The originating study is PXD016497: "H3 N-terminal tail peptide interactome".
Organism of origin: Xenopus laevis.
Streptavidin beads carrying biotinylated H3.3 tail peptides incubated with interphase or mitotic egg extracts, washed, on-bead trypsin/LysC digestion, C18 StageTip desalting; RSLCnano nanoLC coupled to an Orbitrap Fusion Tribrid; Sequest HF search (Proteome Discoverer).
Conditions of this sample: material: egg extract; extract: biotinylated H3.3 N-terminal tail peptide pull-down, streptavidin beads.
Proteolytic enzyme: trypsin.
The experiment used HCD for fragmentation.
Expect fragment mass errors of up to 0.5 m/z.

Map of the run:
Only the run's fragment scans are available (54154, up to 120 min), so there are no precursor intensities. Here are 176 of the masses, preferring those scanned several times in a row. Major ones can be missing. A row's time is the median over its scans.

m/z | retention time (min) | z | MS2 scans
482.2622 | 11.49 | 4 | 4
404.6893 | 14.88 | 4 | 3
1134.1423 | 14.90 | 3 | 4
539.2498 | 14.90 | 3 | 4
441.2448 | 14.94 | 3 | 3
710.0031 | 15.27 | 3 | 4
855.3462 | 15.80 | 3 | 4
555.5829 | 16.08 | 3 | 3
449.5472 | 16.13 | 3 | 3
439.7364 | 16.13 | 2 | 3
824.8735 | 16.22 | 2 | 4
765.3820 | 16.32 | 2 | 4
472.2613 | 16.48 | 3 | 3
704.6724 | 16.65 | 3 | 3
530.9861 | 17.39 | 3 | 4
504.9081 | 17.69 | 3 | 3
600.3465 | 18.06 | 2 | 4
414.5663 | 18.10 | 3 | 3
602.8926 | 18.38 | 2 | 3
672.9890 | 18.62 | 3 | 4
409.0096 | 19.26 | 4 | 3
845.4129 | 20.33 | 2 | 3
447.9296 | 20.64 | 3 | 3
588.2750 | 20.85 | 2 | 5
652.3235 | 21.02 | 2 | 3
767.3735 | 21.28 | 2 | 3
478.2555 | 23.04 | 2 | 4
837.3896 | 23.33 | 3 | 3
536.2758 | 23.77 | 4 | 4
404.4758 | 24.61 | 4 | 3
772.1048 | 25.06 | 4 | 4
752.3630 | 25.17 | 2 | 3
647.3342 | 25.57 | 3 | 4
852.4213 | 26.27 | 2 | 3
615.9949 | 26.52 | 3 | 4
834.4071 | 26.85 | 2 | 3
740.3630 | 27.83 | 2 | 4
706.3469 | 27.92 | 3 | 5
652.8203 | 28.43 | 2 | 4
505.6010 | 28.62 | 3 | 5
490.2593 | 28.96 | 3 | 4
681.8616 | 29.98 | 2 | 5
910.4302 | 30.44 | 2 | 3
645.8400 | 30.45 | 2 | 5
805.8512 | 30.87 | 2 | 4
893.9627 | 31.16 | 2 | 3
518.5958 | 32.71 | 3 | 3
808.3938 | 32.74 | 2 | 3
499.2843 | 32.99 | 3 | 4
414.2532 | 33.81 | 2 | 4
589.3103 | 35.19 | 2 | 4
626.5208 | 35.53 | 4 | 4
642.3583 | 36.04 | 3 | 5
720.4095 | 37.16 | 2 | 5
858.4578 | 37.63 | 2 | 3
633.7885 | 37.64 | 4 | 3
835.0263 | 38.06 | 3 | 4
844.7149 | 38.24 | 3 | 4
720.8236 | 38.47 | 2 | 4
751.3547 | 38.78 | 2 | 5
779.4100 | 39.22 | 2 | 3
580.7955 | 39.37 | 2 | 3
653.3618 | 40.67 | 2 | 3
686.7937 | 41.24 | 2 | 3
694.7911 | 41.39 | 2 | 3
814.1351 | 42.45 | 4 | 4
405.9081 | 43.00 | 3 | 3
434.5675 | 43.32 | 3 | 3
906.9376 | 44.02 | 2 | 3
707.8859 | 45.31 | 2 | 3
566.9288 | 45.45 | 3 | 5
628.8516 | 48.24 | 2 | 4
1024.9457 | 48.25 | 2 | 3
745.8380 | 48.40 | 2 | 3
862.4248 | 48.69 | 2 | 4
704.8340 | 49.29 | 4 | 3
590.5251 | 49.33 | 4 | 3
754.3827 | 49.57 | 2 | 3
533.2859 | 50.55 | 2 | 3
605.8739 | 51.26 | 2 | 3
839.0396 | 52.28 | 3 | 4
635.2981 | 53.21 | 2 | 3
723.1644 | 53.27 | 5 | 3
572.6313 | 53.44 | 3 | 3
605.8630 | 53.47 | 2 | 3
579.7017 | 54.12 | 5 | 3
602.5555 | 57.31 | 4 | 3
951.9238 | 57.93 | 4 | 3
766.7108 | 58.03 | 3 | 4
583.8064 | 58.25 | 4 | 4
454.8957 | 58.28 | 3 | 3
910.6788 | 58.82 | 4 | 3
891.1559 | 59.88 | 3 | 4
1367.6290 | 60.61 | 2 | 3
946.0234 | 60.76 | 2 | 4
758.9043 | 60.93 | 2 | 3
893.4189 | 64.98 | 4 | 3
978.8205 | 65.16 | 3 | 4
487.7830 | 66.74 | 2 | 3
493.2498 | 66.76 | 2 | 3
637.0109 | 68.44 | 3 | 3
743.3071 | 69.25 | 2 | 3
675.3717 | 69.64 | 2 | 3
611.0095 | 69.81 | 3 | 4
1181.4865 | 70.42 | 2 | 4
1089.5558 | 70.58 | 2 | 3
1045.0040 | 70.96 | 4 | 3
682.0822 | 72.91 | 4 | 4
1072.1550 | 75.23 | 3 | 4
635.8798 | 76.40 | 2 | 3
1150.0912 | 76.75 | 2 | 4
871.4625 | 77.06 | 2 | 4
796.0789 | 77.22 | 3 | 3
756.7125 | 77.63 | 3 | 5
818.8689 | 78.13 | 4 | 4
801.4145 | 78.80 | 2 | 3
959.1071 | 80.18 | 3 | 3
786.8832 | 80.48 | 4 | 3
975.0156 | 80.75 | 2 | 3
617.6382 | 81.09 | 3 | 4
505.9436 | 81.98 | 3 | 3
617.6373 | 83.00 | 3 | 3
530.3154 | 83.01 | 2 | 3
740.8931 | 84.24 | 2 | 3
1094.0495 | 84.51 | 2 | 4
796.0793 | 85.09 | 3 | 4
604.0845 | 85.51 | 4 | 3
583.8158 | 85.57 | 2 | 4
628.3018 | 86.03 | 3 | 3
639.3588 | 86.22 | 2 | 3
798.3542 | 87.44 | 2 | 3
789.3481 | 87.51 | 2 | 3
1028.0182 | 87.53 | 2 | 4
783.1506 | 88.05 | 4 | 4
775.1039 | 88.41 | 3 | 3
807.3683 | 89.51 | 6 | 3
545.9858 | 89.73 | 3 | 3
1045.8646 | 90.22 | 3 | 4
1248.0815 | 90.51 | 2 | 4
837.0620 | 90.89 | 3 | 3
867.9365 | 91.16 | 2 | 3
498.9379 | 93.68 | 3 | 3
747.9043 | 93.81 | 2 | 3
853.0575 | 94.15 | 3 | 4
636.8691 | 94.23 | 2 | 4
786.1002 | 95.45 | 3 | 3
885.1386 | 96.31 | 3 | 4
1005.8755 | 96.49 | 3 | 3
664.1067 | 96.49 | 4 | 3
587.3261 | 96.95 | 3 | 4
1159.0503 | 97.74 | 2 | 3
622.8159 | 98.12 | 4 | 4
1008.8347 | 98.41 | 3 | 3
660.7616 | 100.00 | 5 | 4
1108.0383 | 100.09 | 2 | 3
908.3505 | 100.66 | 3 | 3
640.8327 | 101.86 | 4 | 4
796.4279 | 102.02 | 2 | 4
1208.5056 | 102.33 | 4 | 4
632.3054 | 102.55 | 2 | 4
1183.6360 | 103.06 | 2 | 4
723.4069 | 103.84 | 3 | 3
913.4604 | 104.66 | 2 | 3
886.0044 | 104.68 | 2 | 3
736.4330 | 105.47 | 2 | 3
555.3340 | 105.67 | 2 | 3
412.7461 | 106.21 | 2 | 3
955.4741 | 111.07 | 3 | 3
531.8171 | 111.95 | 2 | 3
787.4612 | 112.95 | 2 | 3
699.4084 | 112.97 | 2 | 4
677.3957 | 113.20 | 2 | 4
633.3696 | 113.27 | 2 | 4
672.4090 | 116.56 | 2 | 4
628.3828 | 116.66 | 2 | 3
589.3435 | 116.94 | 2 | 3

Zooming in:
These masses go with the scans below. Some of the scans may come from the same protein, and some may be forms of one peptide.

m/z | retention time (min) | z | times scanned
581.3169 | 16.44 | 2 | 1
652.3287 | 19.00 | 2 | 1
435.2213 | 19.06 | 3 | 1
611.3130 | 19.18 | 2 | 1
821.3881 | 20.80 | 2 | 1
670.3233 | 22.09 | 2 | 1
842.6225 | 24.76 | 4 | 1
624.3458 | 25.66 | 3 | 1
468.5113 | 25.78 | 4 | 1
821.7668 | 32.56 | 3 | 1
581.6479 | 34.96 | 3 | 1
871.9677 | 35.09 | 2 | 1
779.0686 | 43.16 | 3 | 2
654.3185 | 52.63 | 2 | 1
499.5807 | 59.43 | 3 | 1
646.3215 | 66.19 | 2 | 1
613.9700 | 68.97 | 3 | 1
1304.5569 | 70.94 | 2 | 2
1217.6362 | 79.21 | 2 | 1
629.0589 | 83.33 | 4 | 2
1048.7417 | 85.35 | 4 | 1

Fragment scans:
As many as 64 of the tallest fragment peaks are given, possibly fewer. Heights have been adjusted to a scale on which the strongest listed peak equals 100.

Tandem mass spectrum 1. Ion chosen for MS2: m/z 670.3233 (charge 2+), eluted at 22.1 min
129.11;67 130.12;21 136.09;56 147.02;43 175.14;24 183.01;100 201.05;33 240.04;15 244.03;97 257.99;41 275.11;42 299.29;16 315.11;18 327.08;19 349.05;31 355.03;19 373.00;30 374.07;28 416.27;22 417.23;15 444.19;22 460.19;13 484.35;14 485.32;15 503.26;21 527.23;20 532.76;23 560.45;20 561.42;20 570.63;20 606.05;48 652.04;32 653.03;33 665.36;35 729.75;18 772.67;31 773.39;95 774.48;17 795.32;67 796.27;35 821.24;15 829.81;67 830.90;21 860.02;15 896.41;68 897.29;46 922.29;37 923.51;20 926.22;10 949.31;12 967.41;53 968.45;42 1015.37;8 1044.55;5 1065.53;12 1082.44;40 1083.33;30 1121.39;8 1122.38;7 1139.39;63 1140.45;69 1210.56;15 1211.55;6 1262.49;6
Best candidate: (ac)-SAGDATYEEVKK (99%)
From: Rhodanese domain-containing protein (XELAEV_18043037mg, A0A974C534)
Interpreted peaks:
- y1-H2O, 129.11
- Y immonium, 136.09
- y1, 147.02
- b2-H2O, 183.01
- b2, 201.05
- b3-H2O, 240.04
- b3, 257.99
- y2, 275.11
- b4-H2O, 355.03
- b4, 373.00
- b5, 444.19
- y8++, 484.35
- y4-H2O, 485.32
- y4, 503.26
- y9-H2O++, 532.76
- y10-H2O++, 561.42
- y11++, 606.05
- y6, 795.32
- y6 isotope, 796.27
- y7, 896.41
- y7 isotope, 897.29
- y8, 967.41
- y8 isotope, 968.45
- y9, 1082.44
- y9 isotope, 1083.33
- y10-H2O, 1121.39
- y10, 1139.39
- y11, 1210.56
- y11 isotope, 1211.55

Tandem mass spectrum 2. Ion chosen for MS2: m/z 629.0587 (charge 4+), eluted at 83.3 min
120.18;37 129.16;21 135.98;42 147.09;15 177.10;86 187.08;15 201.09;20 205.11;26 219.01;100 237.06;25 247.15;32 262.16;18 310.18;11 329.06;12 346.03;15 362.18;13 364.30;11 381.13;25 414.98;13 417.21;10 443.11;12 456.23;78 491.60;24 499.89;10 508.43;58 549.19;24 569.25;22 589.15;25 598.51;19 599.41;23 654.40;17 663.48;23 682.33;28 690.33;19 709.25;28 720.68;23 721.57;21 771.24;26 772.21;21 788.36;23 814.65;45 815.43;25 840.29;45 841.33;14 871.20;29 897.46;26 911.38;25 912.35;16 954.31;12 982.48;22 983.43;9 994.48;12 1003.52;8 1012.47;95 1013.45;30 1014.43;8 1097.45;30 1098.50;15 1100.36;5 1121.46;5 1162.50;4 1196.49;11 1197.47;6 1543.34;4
Best candidate: GFGFVTYLSTDEVDAAMTARPHK (99%)
From: Heterogeneous nuclear ribonucleoproteins A1 homolog (hnrnpa1, P17130)
Interpreted peaks:
- F immonium, 120.18
- y1-H2O, 129.16
- Y immonium, 135.98
- y1, 147.09
- a2, 177.10
- b2-H2O, 187.08
- b2 or b4++, 205.11
- b3, 262.16
- y3, 381.13
- y8++, 456.23
- y9++, 491.60
- y10++, 549.19
- y12-H2O++, 654.40
- y12++, 663.48
- y6, 709.25
- y13++, 720.68
- y14++, 771.24
- y15++, 814.65
- y7, 840.29
- y7 isotope, 841.33
- y16++, 871.20
- y8, 911.38
- y8 isotope, 912.35
- b9-H2O, 954.31
- y9, 982.48
- y9 isotope, 983.43
- y18-H2O++, 994.48
- y18++, 1003.52
- y10, 1097.45
- y10 isotope, 1098.50
- y11, 1196.49
- y11 isotope, 1197.47

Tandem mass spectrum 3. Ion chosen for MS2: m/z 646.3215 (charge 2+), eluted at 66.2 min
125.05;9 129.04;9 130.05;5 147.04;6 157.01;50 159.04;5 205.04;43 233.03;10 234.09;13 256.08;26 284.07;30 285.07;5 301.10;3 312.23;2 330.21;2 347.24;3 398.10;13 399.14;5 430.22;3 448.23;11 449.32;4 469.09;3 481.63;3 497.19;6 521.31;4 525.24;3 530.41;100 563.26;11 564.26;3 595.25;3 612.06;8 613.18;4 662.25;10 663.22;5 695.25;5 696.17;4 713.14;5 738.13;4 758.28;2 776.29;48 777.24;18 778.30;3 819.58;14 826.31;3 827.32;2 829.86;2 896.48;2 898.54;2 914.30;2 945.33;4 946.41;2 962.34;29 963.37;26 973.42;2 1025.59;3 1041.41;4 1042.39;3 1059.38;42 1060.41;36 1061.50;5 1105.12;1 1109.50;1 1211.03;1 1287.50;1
Best candidate: TMPWNVDTLSK (99%)
From: Hsp90 co-chaperone Cdc37 (cdc37.S, Q8AVN8)
Interpreted peaks:
- y1-H2O, 129.04
- y1, 147.04
- W immonium, 159.04
- a2, 205.04
- b2, 233.03
- y2, 234.09
- y3, 347.24
- y4-H2O, 430.22
- y4, 448.23
- y4 isotope, 449.32
- y8++, 481.63
- y9++, 530.41
- y5, 563.26
- y5 isotope, 564.26
- b5-H2O, 612.06
- y6, 662.25
- y6 isotope, 663.22
- y7-H2O, 758.28
- y7, 776.29
- y7 isotope, 777.24
- b7-H2O, 826.31
- b8, 945.33
- b8 isotope, 946.41
- y8, 962.34
- y9, 1059.38
- y9 isotope, 1060.41

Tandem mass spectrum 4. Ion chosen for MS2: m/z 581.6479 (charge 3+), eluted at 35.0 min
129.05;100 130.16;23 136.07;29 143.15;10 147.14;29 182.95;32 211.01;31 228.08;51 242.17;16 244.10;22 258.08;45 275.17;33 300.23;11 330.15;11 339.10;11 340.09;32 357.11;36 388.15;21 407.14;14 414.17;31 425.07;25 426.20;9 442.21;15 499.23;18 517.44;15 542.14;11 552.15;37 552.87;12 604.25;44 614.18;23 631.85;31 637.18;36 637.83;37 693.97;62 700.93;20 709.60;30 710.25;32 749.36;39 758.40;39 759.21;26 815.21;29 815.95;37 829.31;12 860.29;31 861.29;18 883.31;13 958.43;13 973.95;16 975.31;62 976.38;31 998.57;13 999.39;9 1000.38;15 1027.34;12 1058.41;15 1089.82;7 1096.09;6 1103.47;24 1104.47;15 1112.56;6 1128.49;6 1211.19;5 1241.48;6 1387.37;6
Best candidate: LNELGLKDGAQSEIQK (99%)
From: Hsp90 co-chaperone Cdc37 (cdc37.S, Q8AVN8)
Interpreted peaks:
- y1-H2O, 129.05
- y1, 147.14
- b2-NH3, 211.01
- b2, 228.08
- y2-NH3, 258.08
- y2, 275.17
- b3-H2O, 339.10
- b3-NH3, 340.09
- b3, 357.11
- y3, 388.15
- b8++ or a4, 442.21
- y4-H2O or a5, 499.23
- y10++, 552.15
- y5, 604.25
- b12++, 614.18
- y12++, 637.83
- y13++, 693.97
- y14++, 758.40
- y15++, 815.21
- y8, 860.29
- y8 isotope, 861.29
- b8, 883.31
- y9-NH3, 958.43
- y9, 975.31
- y9 isotope, 976.38
- y10, 1103.47
- y10 isotope, 1104.47

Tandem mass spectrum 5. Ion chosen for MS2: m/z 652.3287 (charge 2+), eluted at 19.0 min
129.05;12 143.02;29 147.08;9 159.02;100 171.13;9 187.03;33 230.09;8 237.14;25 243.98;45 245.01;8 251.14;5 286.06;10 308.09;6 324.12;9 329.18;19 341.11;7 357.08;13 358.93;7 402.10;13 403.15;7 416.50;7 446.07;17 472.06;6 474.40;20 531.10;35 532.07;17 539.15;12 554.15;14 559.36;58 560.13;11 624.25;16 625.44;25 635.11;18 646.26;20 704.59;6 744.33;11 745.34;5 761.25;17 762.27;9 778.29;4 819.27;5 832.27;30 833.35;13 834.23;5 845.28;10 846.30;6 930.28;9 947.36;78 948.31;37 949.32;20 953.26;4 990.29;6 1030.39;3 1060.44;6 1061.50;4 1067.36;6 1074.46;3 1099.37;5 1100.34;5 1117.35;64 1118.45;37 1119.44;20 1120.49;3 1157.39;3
Best candidate: SVGIDADDERVK (99%)
From: Large ribosomal subunit protein P2 (rplp2l.S, A4FVF5)
Interpreted peaks:
- y1-H2O, 129.05
- y1, 147.08
- a2, 159.02
- b2, 187.03
- b3, 243.98
- a4, 329.18
- b4, 357.08
- y3, 402.10
- y7++, 416.50
- b5, 472.06
- y8++, 474.40
- y4 or y9++, 531.10
- y10++, 559.36
- y5, 646.26
- y6, 761.25
- y6 isotope, 762.27
- y7, 832.27
- y7 isotope, 833.35
- y8-NH3, 930.28
- y8, 947.36
- y8 isotope, 948.31
- a10, 1030.39
- y9, 1060.44
- y9 isotope, 1061.50
- y10-H2O, 1099.37
- y10, 1117.35
- y10 isotope, 1118.45
- b11, 1157.39

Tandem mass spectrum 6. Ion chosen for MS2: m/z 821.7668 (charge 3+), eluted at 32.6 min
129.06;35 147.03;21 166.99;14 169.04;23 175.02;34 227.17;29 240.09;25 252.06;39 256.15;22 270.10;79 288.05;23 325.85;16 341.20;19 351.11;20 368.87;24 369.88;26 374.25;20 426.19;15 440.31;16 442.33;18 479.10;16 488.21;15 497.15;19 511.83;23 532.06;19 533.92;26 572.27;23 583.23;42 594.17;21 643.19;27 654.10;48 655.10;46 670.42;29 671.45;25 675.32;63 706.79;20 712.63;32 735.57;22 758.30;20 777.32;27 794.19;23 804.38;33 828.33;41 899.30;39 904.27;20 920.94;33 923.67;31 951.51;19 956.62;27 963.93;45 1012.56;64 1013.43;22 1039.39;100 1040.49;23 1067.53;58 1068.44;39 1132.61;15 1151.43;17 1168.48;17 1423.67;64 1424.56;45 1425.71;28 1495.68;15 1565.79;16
Best candidate: LSSVPSGGAAAAAPASTPAAGGAAPAEKK (90%)
From: Large ribosomal subunit protein P2 (rplp2l.S, A4FVF5)
Interpreted peaks:
- y1-H2O, 129.06
- y1, 147.03
- b3-H2O, 270.10
- b3, 288.05
- y5, 572.27
- y6, 643.19
- y16++, 712.63
- y9, 828.33
- y10, 899.30
- b12-H2O, 951.51
- y25++, 1039.39
- y12, 1067.53
- y12 isotope, 1068.44
- y13-NH3, 1151.43
- y13, 1168.48
- y16, 1423.67
- y16 isotope, 1424.56
- y18, 1565.79

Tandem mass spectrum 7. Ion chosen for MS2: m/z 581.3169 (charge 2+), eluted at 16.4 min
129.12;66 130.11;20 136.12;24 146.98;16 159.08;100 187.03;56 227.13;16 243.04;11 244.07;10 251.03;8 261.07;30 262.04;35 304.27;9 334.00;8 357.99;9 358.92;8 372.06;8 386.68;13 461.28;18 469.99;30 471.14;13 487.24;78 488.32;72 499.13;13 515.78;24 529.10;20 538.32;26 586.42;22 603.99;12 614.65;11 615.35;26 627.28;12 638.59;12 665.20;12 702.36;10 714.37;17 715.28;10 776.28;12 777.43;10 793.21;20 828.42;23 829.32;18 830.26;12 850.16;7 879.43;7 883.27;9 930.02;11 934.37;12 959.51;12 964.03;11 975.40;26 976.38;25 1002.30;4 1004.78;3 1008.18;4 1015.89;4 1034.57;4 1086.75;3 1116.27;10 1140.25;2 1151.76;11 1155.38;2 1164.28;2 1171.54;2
Best candidate: SVFNVKPENK (99%)
From: Hsp90 co-chaperone Cdc37 (cdc37.S, Q8AVN8)
Interpreted peaks:
- y1-H2O, 129.12
- y1, 146.98
- a2, 159.08
- b2, 187.03
- y2-H2O, 243.04
- y2, 261.07
- b3, 334.00
- y3-H2O, 372.06
- b7++, 386.68
- y4, 487.24
- y5, 615.35
- y6, 714.37
- y6 isotope, 715.28
- y7, 828.42
- y8, 975.40

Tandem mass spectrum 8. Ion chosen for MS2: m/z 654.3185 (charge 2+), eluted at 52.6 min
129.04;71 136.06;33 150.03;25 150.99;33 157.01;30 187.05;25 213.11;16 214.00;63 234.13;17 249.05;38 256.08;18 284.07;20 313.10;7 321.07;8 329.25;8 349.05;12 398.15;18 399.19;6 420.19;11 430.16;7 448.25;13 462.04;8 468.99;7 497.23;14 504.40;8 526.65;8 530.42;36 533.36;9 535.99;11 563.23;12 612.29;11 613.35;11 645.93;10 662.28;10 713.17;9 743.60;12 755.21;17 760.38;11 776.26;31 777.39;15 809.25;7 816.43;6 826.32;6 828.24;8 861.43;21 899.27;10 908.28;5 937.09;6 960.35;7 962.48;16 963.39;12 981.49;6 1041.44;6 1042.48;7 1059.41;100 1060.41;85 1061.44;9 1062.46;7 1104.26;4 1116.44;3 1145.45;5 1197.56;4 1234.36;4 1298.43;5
Against scan 3, this peptide measures about 15.99 Da heavier. The peaks in common include scan 3's y2, y4, y5, y6, y7, y8, y9 and y9++. Moved by the same mass: that scan's b2 to 249.05.
Best candidate: TM(ox)PWNVDTLSK (99%)
From: Hsp90 co-chaperone Cdc37 (cdc37.S, Q8AVN8)
Interpreted peaks:
- y1-H2O, 129.04
- y2, 234.13
- b2, 249.05
- y3-H2O, 329.25
- y4-H2O, 430.16
- y4, 448.25
- y9++, 530.42
- y5, 563.23
- y6, 662.28
- y7, 776.26
- y7 isotope, 777.39
- y8, 962.48
- y8 isotope, 963.39
- y9-H2O, 1041.44
- y9-NH3, 1042.48
- y9, 1059.41
- y9 isotope, 1060.41

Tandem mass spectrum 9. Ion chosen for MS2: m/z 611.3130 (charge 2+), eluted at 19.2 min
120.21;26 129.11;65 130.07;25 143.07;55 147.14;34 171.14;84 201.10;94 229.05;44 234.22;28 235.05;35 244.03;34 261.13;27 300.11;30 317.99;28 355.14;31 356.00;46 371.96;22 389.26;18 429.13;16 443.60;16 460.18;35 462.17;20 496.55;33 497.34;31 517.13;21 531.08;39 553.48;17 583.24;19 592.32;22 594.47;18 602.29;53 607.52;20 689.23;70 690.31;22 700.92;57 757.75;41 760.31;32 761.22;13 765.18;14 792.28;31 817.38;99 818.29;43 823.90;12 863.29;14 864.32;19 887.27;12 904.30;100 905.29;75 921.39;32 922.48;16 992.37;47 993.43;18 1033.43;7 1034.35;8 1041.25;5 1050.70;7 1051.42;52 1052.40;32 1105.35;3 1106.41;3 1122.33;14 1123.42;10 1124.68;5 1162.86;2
Best candidate: VAFSGASAAAQNK (99%)
From: Ubiquitin-associated protein 2-like isoform X1 (ubap2l.S, A0A8J0TRS3)
Interpreted peaks:
- y1-H2O, 129.11
- a2, 143.07
- y1, 147.14
- b2, 171.14
- y2, 261.13
- b3-H2O, 300.11
- b3, 317.99
- y3, 389.26
- y4, 460.18
- b5, 462.17
- y5, 531.08
- y7, 689.23
- y7 isotope, 690.31
- y8, 760.31
- y8 isotope, 761.22
- y9, 817.38
- y9 isotope, 818.29
- y10-NH3, 887.27
- y10, 904.30
- y11-H2O, 1033.43
- y11-NH3, 1034.35
- y11, 1051.42
- y11 isotope, 1052.40
- y12-NH3, 1105.35

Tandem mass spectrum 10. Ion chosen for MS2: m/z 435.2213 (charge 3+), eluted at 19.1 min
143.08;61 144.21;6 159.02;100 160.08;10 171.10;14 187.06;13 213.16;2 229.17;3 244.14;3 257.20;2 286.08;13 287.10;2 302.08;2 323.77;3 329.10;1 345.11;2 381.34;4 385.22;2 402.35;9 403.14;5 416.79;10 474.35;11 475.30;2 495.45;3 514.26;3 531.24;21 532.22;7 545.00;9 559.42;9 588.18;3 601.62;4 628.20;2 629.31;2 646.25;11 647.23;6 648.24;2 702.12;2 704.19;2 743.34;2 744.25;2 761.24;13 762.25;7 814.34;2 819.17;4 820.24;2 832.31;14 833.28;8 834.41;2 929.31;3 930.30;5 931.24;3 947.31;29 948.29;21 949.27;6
The same neutral mass as scan 5, in a different charge state and at about the same time. Recurring here: scan 5's y3, y5, y6, y7, y7++, y8, y8++ and y10++.
Best candidate: SVGIDADDERVK (99%)
From: Large ribosomal subunit protein P2 (rplp2l.S, A4FVF5)
Interpreted peaks:
- a2, 159.02
- b2, 187.06
- b3, 244.14
- y5++, 323.77
- y6++, 381.34
- y3, 402.35
- y7++, 416.79
- y8++, 474.35
- y4-NH3, 514.26
- y4, 531.24
- y4 isotope, 532.22
- y10++, 559.42
- y5-H2O, 628.20
- y5, 646.25
- y5 isotope, 647.23
- y6, 761.24
- y6 isotope, 762.25
- y7, 832.31
- y7 isotope, 833.28
- y8-H2O, 929.31
- y8-NH3, 930.30
- y8-NH3 isotope, 931.24
- y8, 947.31
- y8 isotope, 948.29

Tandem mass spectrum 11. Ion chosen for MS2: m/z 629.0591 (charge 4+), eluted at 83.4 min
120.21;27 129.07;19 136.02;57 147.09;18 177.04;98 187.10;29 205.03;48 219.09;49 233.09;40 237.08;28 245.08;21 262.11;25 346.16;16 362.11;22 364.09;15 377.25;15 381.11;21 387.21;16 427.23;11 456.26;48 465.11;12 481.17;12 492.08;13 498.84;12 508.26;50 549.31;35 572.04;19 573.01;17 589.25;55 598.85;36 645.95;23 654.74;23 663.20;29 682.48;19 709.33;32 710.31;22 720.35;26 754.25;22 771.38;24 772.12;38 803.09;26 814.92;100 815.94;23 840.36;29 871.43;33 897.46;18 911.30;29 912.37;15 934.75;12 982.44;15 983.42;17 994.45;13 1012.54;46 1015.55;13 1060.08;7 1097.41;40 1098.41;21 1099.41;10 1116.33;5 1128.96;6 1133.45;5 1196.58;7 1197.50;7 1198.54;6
Same precursor as scan 2 and at about the same time. Shared peaks include scan 2's y9, y10, y10++, y11, y12++, y14++, y15++ and y16++.
Best candidate: GFGFVTYLSTDEVDAAMTARPHK (99%)
From: Heterogeneous nuclear ribonucleoproteins A1 homolog (hnrnpa1, P17130)
Interpreted peaks:
- F immonium, 120.21
- y1-H2O, 129.07
- Y immonium, 136.02
- y1, 147.09
- a2, 177.04
- b2-H2O, 187.10
- b2, 205.03
- b3, 262.11
- y3-NH3, 364.09
- y3, 381.11
- y8++, 456.26
- y13+++, 481.17
- b5, 508.26
- y10++, 549.31
- y11++, 598.85
- y12++, 663.20
- y6, 709.33
- b7-H2O, 754.25
- y14++, 771.38
- b7, 772.12
- y15++, 814.92
- y7, 840.36
- y16++, 871.43
- y8, 911.30
- y8 isotope, 912.37
- y9, 982.44
- y18-H2O++, 994.45
- y10, 1097.41
- y10 isotope, 1098.41
- y11, 1196.58

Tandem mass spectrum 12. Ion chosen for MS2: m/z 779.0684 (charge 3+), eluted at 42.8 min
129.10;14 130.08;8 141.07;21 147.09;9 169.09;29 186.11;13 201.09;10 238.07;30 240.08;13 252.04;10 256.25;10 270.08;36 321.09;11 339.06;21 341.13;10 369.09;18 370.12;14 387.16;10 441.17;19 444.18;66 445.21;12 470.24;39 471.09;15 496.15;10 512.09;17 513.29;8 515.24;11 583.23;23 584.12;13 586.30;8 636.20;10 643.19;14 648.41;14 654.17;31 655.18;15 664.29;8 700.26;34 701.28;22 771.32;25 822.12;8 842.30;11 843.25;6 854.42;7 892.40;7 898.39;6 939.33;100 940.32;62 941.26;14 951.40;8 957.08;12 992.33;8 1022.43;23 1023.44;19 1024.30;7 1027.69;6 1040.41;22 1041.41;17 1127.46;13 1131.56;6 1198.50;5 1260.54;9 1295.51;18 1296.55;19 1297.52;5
Relative to scan 6, the neutral mass is about 128.10 Da lighter. The peaks in common include that scan's y1. Moved by the same mass: scan 6's y5 to 444.18 (y4 here), y6 to 515.24 (y5 here), y9 to 700.26 (y8 here), y10 to 771.32 (y9 here), y12 to 939.33 (y11 here).
Best candidate: LSSVPSGGAAAAAPASTPAAGGAAPAEK (99%)
From: Large ribosomal subunit protein P2 (rplp2l.S, A4FVF5)
Interpreted peaks:
- y1, 147.09
- b2, 201.09
- b3-H2O, 270.08
- b4-H2O, 369.09
- b4, 387.16
- y4, 444.18
- y4 isotope, 445.21
- y11++, 470.24
- y5, 515.24
- y6, 586.30
- y7, 643.19
- y15++ or b16++, 648.41
- y8, 700.26
- y9, 771.32
- y10, 842.30
- y10 isotope, 843.25
- y21++, 854.42
- b11, 898.39
- y11, 939.33
- y11 isotope, 940.32
- b12-H2O, 951.40
- b13-H2O or y12-H2O, 1022.43
- y12 or b13, 1040.41
- y13, 1127.46
- y14, 1198.50
- y15 or b16, 1295.51

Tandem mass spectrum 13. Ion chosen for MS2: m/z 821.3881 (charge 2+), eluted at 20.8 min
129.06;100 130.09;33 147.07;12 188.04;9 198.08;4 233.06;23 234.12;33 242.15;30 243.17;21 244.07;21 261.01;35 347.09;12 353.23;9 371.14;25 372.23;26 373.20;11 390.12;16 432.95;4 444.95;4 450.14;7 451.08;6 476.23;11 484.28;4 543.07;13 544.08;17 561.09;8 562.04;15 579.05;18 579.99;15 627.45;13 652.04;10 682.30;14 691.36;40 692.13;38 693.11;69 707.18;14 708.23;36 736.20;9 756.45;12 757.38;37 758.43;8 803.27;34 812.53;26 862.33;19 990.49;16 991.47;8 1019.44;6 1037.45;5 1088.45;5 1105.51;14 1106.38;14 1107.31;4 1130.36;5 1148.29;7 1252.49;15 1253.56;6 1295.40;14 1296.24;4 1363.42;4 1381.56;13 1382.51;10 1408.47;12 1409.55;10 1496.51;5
Best candidate: MEEFDKEKEELSK (99%)
From: Hsp90 co-chaperone Cdc37 (cdc37.S, Q8AVN8)
Interpreted peaks:
- y1-H2O, 129.06
- y1, 147.07
- a2, 233.06
- y2, 234.12
- b2, 261.01
- y3, 347.09
- b3, 390.12
- y4, 476.23
- b5, 652.04
- y11-H2O++, 682.30
- y11++, 691.36
- prec-H2O++, 812.53
- y7, 862.33
- y8, 990.49
- y8 isotope, 991.47
- b8-H2O, 1019.44
- b8, 1037.45
- y9-NH3, 1088.45
- y9, 1105.51
- b9-H2O, 1148.29
- y10, 1252.49
- y10 isotope, 1253.56
- b10, 1295.40
- b10 isotope, 1296.24
- y11, 1381.56
- y11 isotope, 1382.51
- b11, 1408.47
- b11 isotope, 1409.55

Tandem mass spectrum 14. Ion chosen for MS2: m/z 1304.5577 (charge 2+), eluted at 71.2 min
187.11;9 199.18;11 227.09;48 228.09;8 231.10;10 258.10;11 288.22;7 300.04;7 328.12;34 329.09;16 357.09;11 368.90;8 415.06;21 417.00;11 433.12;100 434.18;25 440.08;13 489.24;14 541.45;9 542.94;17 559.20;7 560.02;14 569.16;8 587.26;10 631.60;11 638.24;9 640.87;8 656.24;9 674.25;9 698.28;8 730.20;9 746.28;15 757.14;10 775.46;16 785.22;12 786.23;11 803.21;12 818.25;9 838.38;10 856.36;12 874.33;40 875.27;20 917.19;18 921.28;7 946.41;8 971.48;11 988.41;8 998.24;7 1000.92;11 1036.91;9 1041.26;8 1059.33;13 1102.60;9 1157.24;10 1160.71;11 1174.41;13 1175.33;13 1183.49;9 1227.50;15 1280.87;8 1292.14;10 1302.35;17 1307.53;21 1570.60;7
Best candidate: AADVTESEAPDSEPVYEAADQPETS (90%)
From: Hsp90 co-chaperone Cdc37 (cdc37.S, Q8AVN8)
Interpreted peaks:
- b3, 258.10
- b4, 357.09
- y4-H2O, 415.06
- y4, 433.12
- y4 isotope, 434.18
- b5-H2O, 440.08
- a6, 559.20
- b6-H2O, 569.16
- b6, 587.26
- b7-H2O, 656.24
- b7, 674.25
- y7-NH3, 730.20
- b8-H2O, 785.22
- b8, 803.21
- y8, 818.25
- b9-H2O, 856.36
- b9, 874.33
- b9 isotope, 875.27
- b10, 971.48
- b13, 1302.35

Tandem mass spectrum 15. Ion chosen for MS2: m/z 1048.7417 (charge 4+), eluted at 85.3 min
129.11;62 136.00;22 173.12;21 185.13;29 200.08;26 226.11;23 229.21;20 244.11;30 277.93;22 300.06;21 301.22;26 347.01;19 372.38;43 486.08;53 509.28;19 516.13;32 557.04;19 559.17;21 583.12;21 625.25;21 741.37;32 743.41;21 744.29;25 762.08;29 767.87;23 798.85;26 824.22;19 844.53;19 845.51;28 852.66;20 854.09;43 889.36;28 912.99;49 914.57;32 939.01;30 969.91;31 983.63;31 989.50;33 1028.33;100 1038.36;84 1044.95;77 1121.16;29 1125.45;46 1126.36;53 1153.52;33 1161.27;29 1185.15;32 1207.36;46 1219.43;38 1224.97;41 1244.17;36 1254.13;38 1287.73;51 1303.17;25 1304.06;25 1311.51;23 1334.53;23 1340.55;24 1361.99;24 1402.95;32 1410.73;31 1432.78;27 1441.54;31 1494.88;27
Best candidate: TAQALAQLAAQHSQSDTTSNPSWDLGATSQSPSLGQYDMK (90%)
From: a variant or close relative of Ubiquitin-associated protein 2-like isoform X1 (ubap2l.S, A0A8J0TRS3)
Interpreted peaks:
- y1-H2O, 129.11
- Y immonium, 136.00
- b2, 173.12
- y2, 277.93
- b3, 301.22
- b4, 372.38
- y6, 741.37
- y7, 854.09
- y9, 1038.36
- y10, 1125.45
- y22++, 1185.15
- b25-H2O++, 1303.17
- y25-H2O++ or y38-H2O+++, 1334.53
- y12 or b26++, 1340.55
- y13, 1441.54
- y28++, 1494.88

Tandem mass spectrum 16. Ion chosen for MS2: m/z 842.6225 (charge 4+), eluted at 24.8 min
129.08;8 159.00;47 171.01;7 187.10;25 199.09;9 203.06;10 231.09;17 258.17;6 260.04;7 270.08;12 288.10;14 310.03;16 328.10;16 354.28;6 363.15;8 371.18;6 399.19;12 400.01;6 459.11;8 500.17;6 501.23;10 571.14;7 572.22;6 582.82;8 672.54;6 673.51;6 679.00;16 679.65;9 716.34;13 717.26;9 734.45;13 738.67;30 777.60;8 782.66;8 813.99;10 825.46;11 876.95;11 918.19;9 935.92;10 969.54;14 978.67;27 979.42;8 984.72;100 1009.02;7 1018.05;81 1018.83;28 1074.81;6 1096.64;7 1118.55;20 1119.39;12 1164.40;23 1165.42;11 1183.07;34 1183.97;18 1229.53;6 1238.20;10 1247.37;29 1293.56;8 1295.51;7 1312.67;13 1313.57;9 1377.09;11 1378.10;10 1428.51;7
Best candidate: SVTEPTEMQESNPGQAEMKEPETEHAHSEK (99%)
From: RNA helicase aquarius (aqr.L, A0A1L8FAT2)
Interpreted peaks:
- y1-H2O, 129.08
- a2, 159.00
- b2, 187.10
- y2-H2O, 258.17
- a3, 260.04
- b3-H2O, 270.08
- b3, 288.10
- y3, 363.15
- b4-H2O, 399.19
- y4, 500.17
- y5, 571.14
- y10++, 582.82
- y18+++, 679.00
- y15++, 876.95
- y17++, 969.54
- y26+++, 984.72
- y18-H2O++, 1009.02
- y18++, 1018.05
- y20++, 1118.55
- y10, 1164.40
- y10 isotope, 1165.42
- y21++, 1183.07
- y22-H2O++, 1238.20
- y22++, 1247.37
- y11, 1293.56
- y23++, 1312.67
- y24++, 1377.09

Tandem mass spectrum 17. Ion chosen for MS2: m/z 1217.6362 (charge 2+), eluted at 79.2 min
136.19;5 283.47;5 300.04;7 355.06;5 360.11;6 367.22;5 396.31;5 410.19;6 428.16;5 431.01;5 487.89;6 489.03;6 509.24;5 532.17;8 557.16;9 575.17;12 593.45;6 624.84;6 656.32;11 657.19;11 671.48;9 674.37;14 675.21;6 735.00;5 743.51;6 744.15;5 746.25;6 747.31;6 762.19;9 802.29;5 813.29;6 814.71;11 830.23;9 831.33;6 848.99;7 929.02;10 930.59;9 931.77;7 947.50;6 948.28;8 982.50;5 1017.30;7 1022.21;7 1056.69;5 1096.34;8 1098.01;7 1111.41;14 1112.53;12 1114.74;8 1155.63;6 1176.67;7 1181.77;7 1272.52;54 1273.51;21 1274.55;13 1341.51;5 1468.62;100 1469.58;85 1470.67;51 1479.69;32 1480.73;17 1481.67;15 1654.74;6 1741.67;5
Best candidate: VFTASSVSSVPVPSENVTITAGQR with an M+1 precursor (90%)
From: Ubiquitin-associated protein 2-like isoform X1 (ubap2l.S, A0A8J0TRS3)
Interpreted peaks:
- y3, 360.11
- y4, 431.01
- y5, 532.17
- b6-H2O, 575.17
- b7-H2O, 674.37
- b7-H2O isotope, 675.21
- y14++, 735.00
- y7, 746.25
- b8-NH3, 762.19
- b10-H2O, 947.50
- b10-NH3, 948.28
- y12, 1272.52
- y12 isotope, 1273.51
- y14, 1468.62
- y14 isotope, 1469.58
- y16, 1654.74
- y17, 1741.67

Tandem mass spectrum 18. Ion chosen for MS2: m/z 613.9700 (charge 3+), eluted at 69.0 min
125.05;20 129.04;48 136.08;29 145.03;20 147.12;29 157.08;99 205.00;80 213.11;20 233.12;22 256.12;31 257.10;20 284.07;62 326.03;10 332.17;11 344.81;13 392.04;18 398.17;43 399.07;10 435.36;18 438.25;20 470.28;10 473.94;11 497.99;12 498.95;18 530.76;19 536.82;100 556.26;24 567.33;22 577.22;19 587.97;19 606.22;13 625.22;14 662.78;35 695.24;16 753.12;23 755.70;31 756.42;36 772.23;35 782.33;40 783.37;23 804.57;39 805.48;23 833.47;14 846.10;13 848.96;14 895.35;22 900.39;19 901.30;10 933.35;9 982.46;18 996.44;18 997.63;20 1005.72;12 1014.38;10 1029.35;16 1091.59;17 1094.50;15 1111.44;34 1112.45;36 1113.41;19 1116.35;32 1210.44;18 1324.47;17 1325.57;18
Compared with scan 3, this peptide measures about 548.26 Da heavier. Shared peaks include that scan's b2 and y1. Shifted by that mass: scan 3's y2 to 782.33 (y7 here), y3 to 895.35 (y8 here), y4 to 996.44 (y9 here), y5 to 1111.44 (y10 here), y6 to 1210.44 (y11 here).
Best candidate: TMPWNVDTLSKEGFSK (99%)
From: Hsp90 co-chaperone Cdc37 (cdc37.S, Q8AVN8)
Interpreted peaks:
- y1-H2O, 129.04
- y1, 147.12
- a2, 205.00
- b2, 233.12
- y5++, 284.07
- y4, 438.25
- y9++, 498.95
- y14+++, 536.82
- y10++, 556.26
- y5, 567.33
- y11++, 606.22
- y12++, 662.78
- y6, 695.24
- y13++, 755.70
- y7, 782.33
- y7 isotope, 783.37
- y14++, 804.57
- y8, 895.35
- y9, 996.44
- y10, 1111.44
- y11, 1210.44
- y12, 1324.47

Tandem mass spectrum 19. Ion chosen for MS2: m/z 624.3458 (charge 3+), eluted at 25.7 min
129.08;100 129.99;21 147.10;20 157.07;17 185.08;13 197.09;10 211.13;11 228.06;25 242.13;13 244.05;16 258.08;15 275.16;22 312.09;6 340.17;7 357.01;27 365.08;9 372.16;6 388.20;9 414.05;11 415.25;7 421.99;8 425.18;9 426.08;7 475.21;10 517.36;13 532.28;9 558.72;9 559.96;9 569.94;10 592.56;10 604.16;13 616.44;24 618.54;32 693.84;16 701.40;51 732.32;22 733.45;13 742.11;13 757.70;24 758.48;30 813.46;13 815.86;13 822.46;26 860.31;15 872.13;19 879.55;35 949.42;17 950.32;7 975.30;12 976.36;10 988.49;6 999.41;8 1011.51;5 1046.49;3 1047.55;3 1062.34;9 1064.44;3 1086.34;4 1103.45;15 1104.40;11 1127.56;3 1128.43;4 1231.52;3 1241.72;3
Compared with scan 4, this peptide measures about 128.09 Da heavier. Shared peaks include scan 4's y2, y3, y5, y8, y9, y10, y13++ and y14++. Moved by the same mass: scan 4's b8 to 1011.51 (b9 here).
Best candidate: KLNELGLKDGAQSEIQK (99%)
From: Hsp90 co-chaperone Cdc37 (cdc37.S, Q8AVN8)
Interpreted peaks:
- y1-H2O, 129.08
- y1, 147.10
- b2, 242.13
- y2-NH3, 258.08
- y2, 275.16
- b10+++, 357.01
- y3, 388.20
- y4, 517.36
- y5, 604.16
- prec-H2O+++, 618.54
- y13++, 693.84
- y6, 732.32
- y6 isotope, 733.45
- y14++, 758.48
- y15++, 815.86
- y8, 860.31
- y16++, 872.13
- y9, 975.30
- b9, 1011.51
- y10, 1103.45
- y10 isotope, 1104.40

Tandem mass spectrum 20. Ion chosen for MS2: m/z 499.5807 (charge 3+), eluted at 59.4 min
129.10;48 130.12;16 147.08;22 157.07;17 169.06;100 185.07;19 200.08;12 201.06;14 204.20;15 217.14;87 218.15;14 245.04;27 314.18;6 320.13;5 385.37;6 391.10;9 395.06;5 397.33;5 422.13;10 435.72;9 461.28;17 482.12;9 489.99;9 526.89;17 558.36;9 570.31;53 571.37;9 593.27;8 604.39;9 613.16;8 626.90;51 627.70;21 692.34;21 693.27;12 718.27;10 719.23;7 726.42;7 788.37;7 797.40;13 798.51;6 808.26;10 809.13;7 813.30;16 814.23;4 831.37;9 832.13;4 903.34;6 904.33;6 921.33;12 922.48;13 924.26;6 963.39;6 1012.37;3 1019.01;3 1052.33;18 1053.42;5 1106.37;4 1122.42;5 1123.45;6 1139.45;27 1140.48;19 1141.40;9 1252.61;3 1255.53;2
Best candidate: LMISMLDRDMSGK (99%)
From: EF-hand domain-containing protein (XELAEV_18032951mg, A0A974CIN3)
Interpreted peaks:
- y1-H2O, 129.10
- y1, 147.08
- y2, 204.20
- a2, 217.14
- b2, 245.04
- y4, 422.13
- y8++, 461.28
- y9++, 526.89
- y10++, 570.31
- y11++, 626.90
- y12++, 692.34
- y7, 808.26
- y7 isotope, 809.13
- y8-H2O, 903.34
- y8, 921.33
- y9, 1052.33
- y9 isotope, 1053.42
- y10-NH3, 1122.42
- y10, 1139.45
- y10 isotope, 1140.48
- y11, 1252.61

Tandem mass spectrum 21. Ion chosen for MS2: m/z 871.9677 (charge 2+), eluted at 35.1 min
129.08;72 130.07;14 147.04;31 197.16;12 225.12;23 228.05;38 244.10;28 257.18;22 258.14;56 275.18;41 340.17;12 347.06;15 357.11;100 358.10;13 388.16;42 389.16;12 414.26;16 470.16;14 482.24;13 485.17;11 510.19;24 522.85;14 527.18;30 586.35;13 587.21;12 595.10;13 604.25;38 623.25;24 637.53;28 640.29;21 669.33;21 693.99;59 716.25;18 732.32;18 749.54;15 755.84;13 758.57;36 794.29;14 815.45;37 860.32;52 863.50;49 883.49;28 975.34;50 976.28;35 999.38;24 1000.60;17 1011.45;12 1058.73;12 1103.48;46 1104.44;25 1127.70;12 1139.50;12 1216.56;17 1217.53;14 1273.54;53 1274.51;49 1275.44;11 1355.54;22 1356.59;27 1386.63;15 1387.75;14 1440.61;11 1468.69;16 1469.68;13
The same neutral mass as scan 4, in a different charge state and at about the same time. The peaks in common include that scan's y5, y8, y9, y10, y12++, y13++, y14++ and y15++.
Best candidate: LNELGLKDGAQSEIQK (99%)
From: Hsp90 co-chaperone Cdc37 (cdc37.S, Q8AVN8)
Interpreted peaks:
- y1-H2O, 129.08
- y1, 147.04
- b2, 228.05
- y2-H2O, 257.18
- y2, 275.18
- b3-NH3, 340.17
- b3, 357.11
- b3 isotope, 358.10
- y3, 388.16
- y3 isotope, 389.16
- b4, 470.16
- b5-NH3, 510.19
- b5, 527.18
- y5, 604.25
- b6-NH3, 623.25
- y12++, 637.53
- b6, 640.29
- y13++, 693.99
- y6, 732.32
- y14++, 758.57
- y15++, 815.45
- y8, 860.32
- b8, 883.49
- y9, 975.34
- y9 isotope, 976.28
- b10, 1011.45
- y10, 1103.48
- y10 isotope, 1104.44
- b11, 1139.50
- y11, 1216.56
- y11 isotope, 1217.53
- y12, 1273.54
- y12 isotope, 1274.51
- b13, 1355.54
- y13, 1386.63
- y13 isotope, 1387.75
- b14, 1468.69
- b14 isotope, 1469.68

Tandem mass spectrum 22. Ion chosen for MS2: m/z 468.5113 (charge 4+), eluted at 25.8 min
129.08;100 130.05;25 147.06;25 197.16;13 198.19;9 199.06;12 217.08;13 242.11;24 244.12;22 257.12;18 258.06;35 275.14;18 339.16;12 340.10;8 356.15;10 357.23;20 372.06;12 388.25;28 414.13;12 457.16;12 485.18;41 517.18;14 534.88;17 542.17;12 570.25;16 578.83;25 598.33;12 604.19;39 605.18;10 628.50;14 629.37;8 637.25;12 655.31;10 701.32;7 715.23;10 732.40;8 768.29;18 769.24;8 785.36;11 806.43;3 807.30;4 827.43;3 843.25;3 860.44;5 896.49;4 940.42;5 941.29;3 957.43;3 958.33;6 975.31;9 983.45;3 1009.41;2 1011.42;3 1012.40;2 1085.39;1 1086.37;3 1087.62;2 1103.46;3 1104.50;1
The same neutral mass as scan 19, in a different charge state and at about the same time. Shared peaks include that scan's y2, y3, y4, y5, y6, y8, y9 and y10.
Best candidate: KLNELGLKDGAQSEIQK (99%)
From: Hsp90 co-chaperone Cdc37 (cdc37.S, Q8AVN8)
Interpreted peaks:
- y1-H2O, 129.08
- y1, 147.06
- b2, 242.11
- y2-H2O, 257.12
- y2-NH3, 258.06
- y2, 275.14
- b3-NH3, 339.16
- b3, 356.15
- y3, 388.25
- a4 or y13-H2O+++, 457.16
- b4, 485.18
- y4, 517.18
- b10++, 534.88
- b11++ or a5, 570.25
- b5, 598.33
- y5, 604.19
- y5 isotope, 605.18
- y12-H2O++, 628.50
- y12++ or b6-H2O, 637.25
- b6, 655.31
- y6-NH3, 715.23
- y6, 732.40
- b7, 768.29
- b7 isotope, 769.24
- y7-H2O, 785.36
- y15-H2O++, 806.43
- y8, 860.44
- b8, 896.49
- y9-H2O, 957.43
- y9-NH3, 958.33
- y9, 975.31
- b9, 1011.42
- b9 isotope, 1012.40
- y10, 1103.46
- y10 isotope, 1104.50

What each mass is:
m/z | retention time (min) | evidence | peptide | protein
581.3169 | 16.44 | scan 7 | SVFNVKPENK | cdc37.S
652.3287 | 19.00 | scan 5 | SVGIDADDERVK | rplp2l.S
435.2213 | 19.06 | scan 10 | SVGIDADDERVK | rplp2l.S
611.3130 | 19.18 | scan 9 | VAFSGASAAAQNK | ubap2l.S
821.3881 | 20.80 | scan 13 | MEEFDKEKEELSK | cdc37.S
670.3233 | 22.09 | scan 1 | (ac)-SAGDATYEEVKK | Rhodanese domain-containing protein (A0A974C534)
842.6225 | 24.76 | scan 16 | SVTEPTEMQESNPGQAEMKEPETEHAHSEK | aqr.L
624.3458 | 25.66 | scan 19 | KLNELGLKDGAQSEIQK | cdc37.S
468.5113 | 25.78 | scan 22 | KLNELGLKDGAQSEIQK | cdc37.S
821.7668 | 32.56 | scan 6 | LSSVPSGGAAAAAPASTPAAGGAAPAEKK | rplp2l.S
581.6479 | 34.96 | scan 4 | LNELGLKDGAQSEIQK | cdc37.S
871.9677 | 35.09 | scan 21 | LNELGLKDGAQSEIQK | cdc37.S
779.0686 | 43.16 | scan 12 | LSSVPSGGAAAAAPASTPAAGGAAPAEK | rplp2l.S
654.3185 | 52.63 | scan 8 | TM(ox)PWNVDTLSK | cdc37.S
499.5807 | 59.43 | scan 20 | LMISMLDRDMSGK | EF-hand domain-containing protein (A0A974CIN3)
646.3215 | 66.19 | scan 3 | TMPWNVDTLSK | cdc37.S
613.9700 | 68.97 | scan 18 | TMPWNVDTLSKEGFSK | cdc37.S
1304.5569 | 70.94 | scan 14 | AADVTESEAPDSEPVYEAADQPETS | cdc37.S
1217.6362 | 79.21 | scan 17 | VFTASSVSSVPVPSENVTITAGQR with an M+1 precursor | ubap2l.S
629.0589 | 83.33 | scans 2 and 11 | GFGFVTYLSTDEVDAAMTARPHK | hnrnpa1
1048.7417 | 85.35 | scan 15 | TAQALAQLAAQHSQSDTTSNPSWDLGATSQSPSLGQYDMK | a variant or close relative of ubap2l.S

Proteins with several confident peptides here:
- Scans 3, 4, 7, 8, 13, 14, 18, 19, 21 and 22: 7 peptides of Hsp90 co-chaperone Cdc37 (cdc37.S, Q8AVN8). These scans cover residues 40-52, 67-83, 111-136 and 347-371 of its 371 residues.
- Scans 5, 6, 10 and 12: 3 peptides of Large ribosomal subunit protein P2 (rplp2l.S, A4FVF5). These scans cover residues 29-40 and 62-90 of its 111 residues.
- Scans 9, 15 and 17: 3 peptides of Ubiquitin-associated protein 2-like isoform X1 (ubap2l.S, A0A8J0TRS3) or of its close relatives.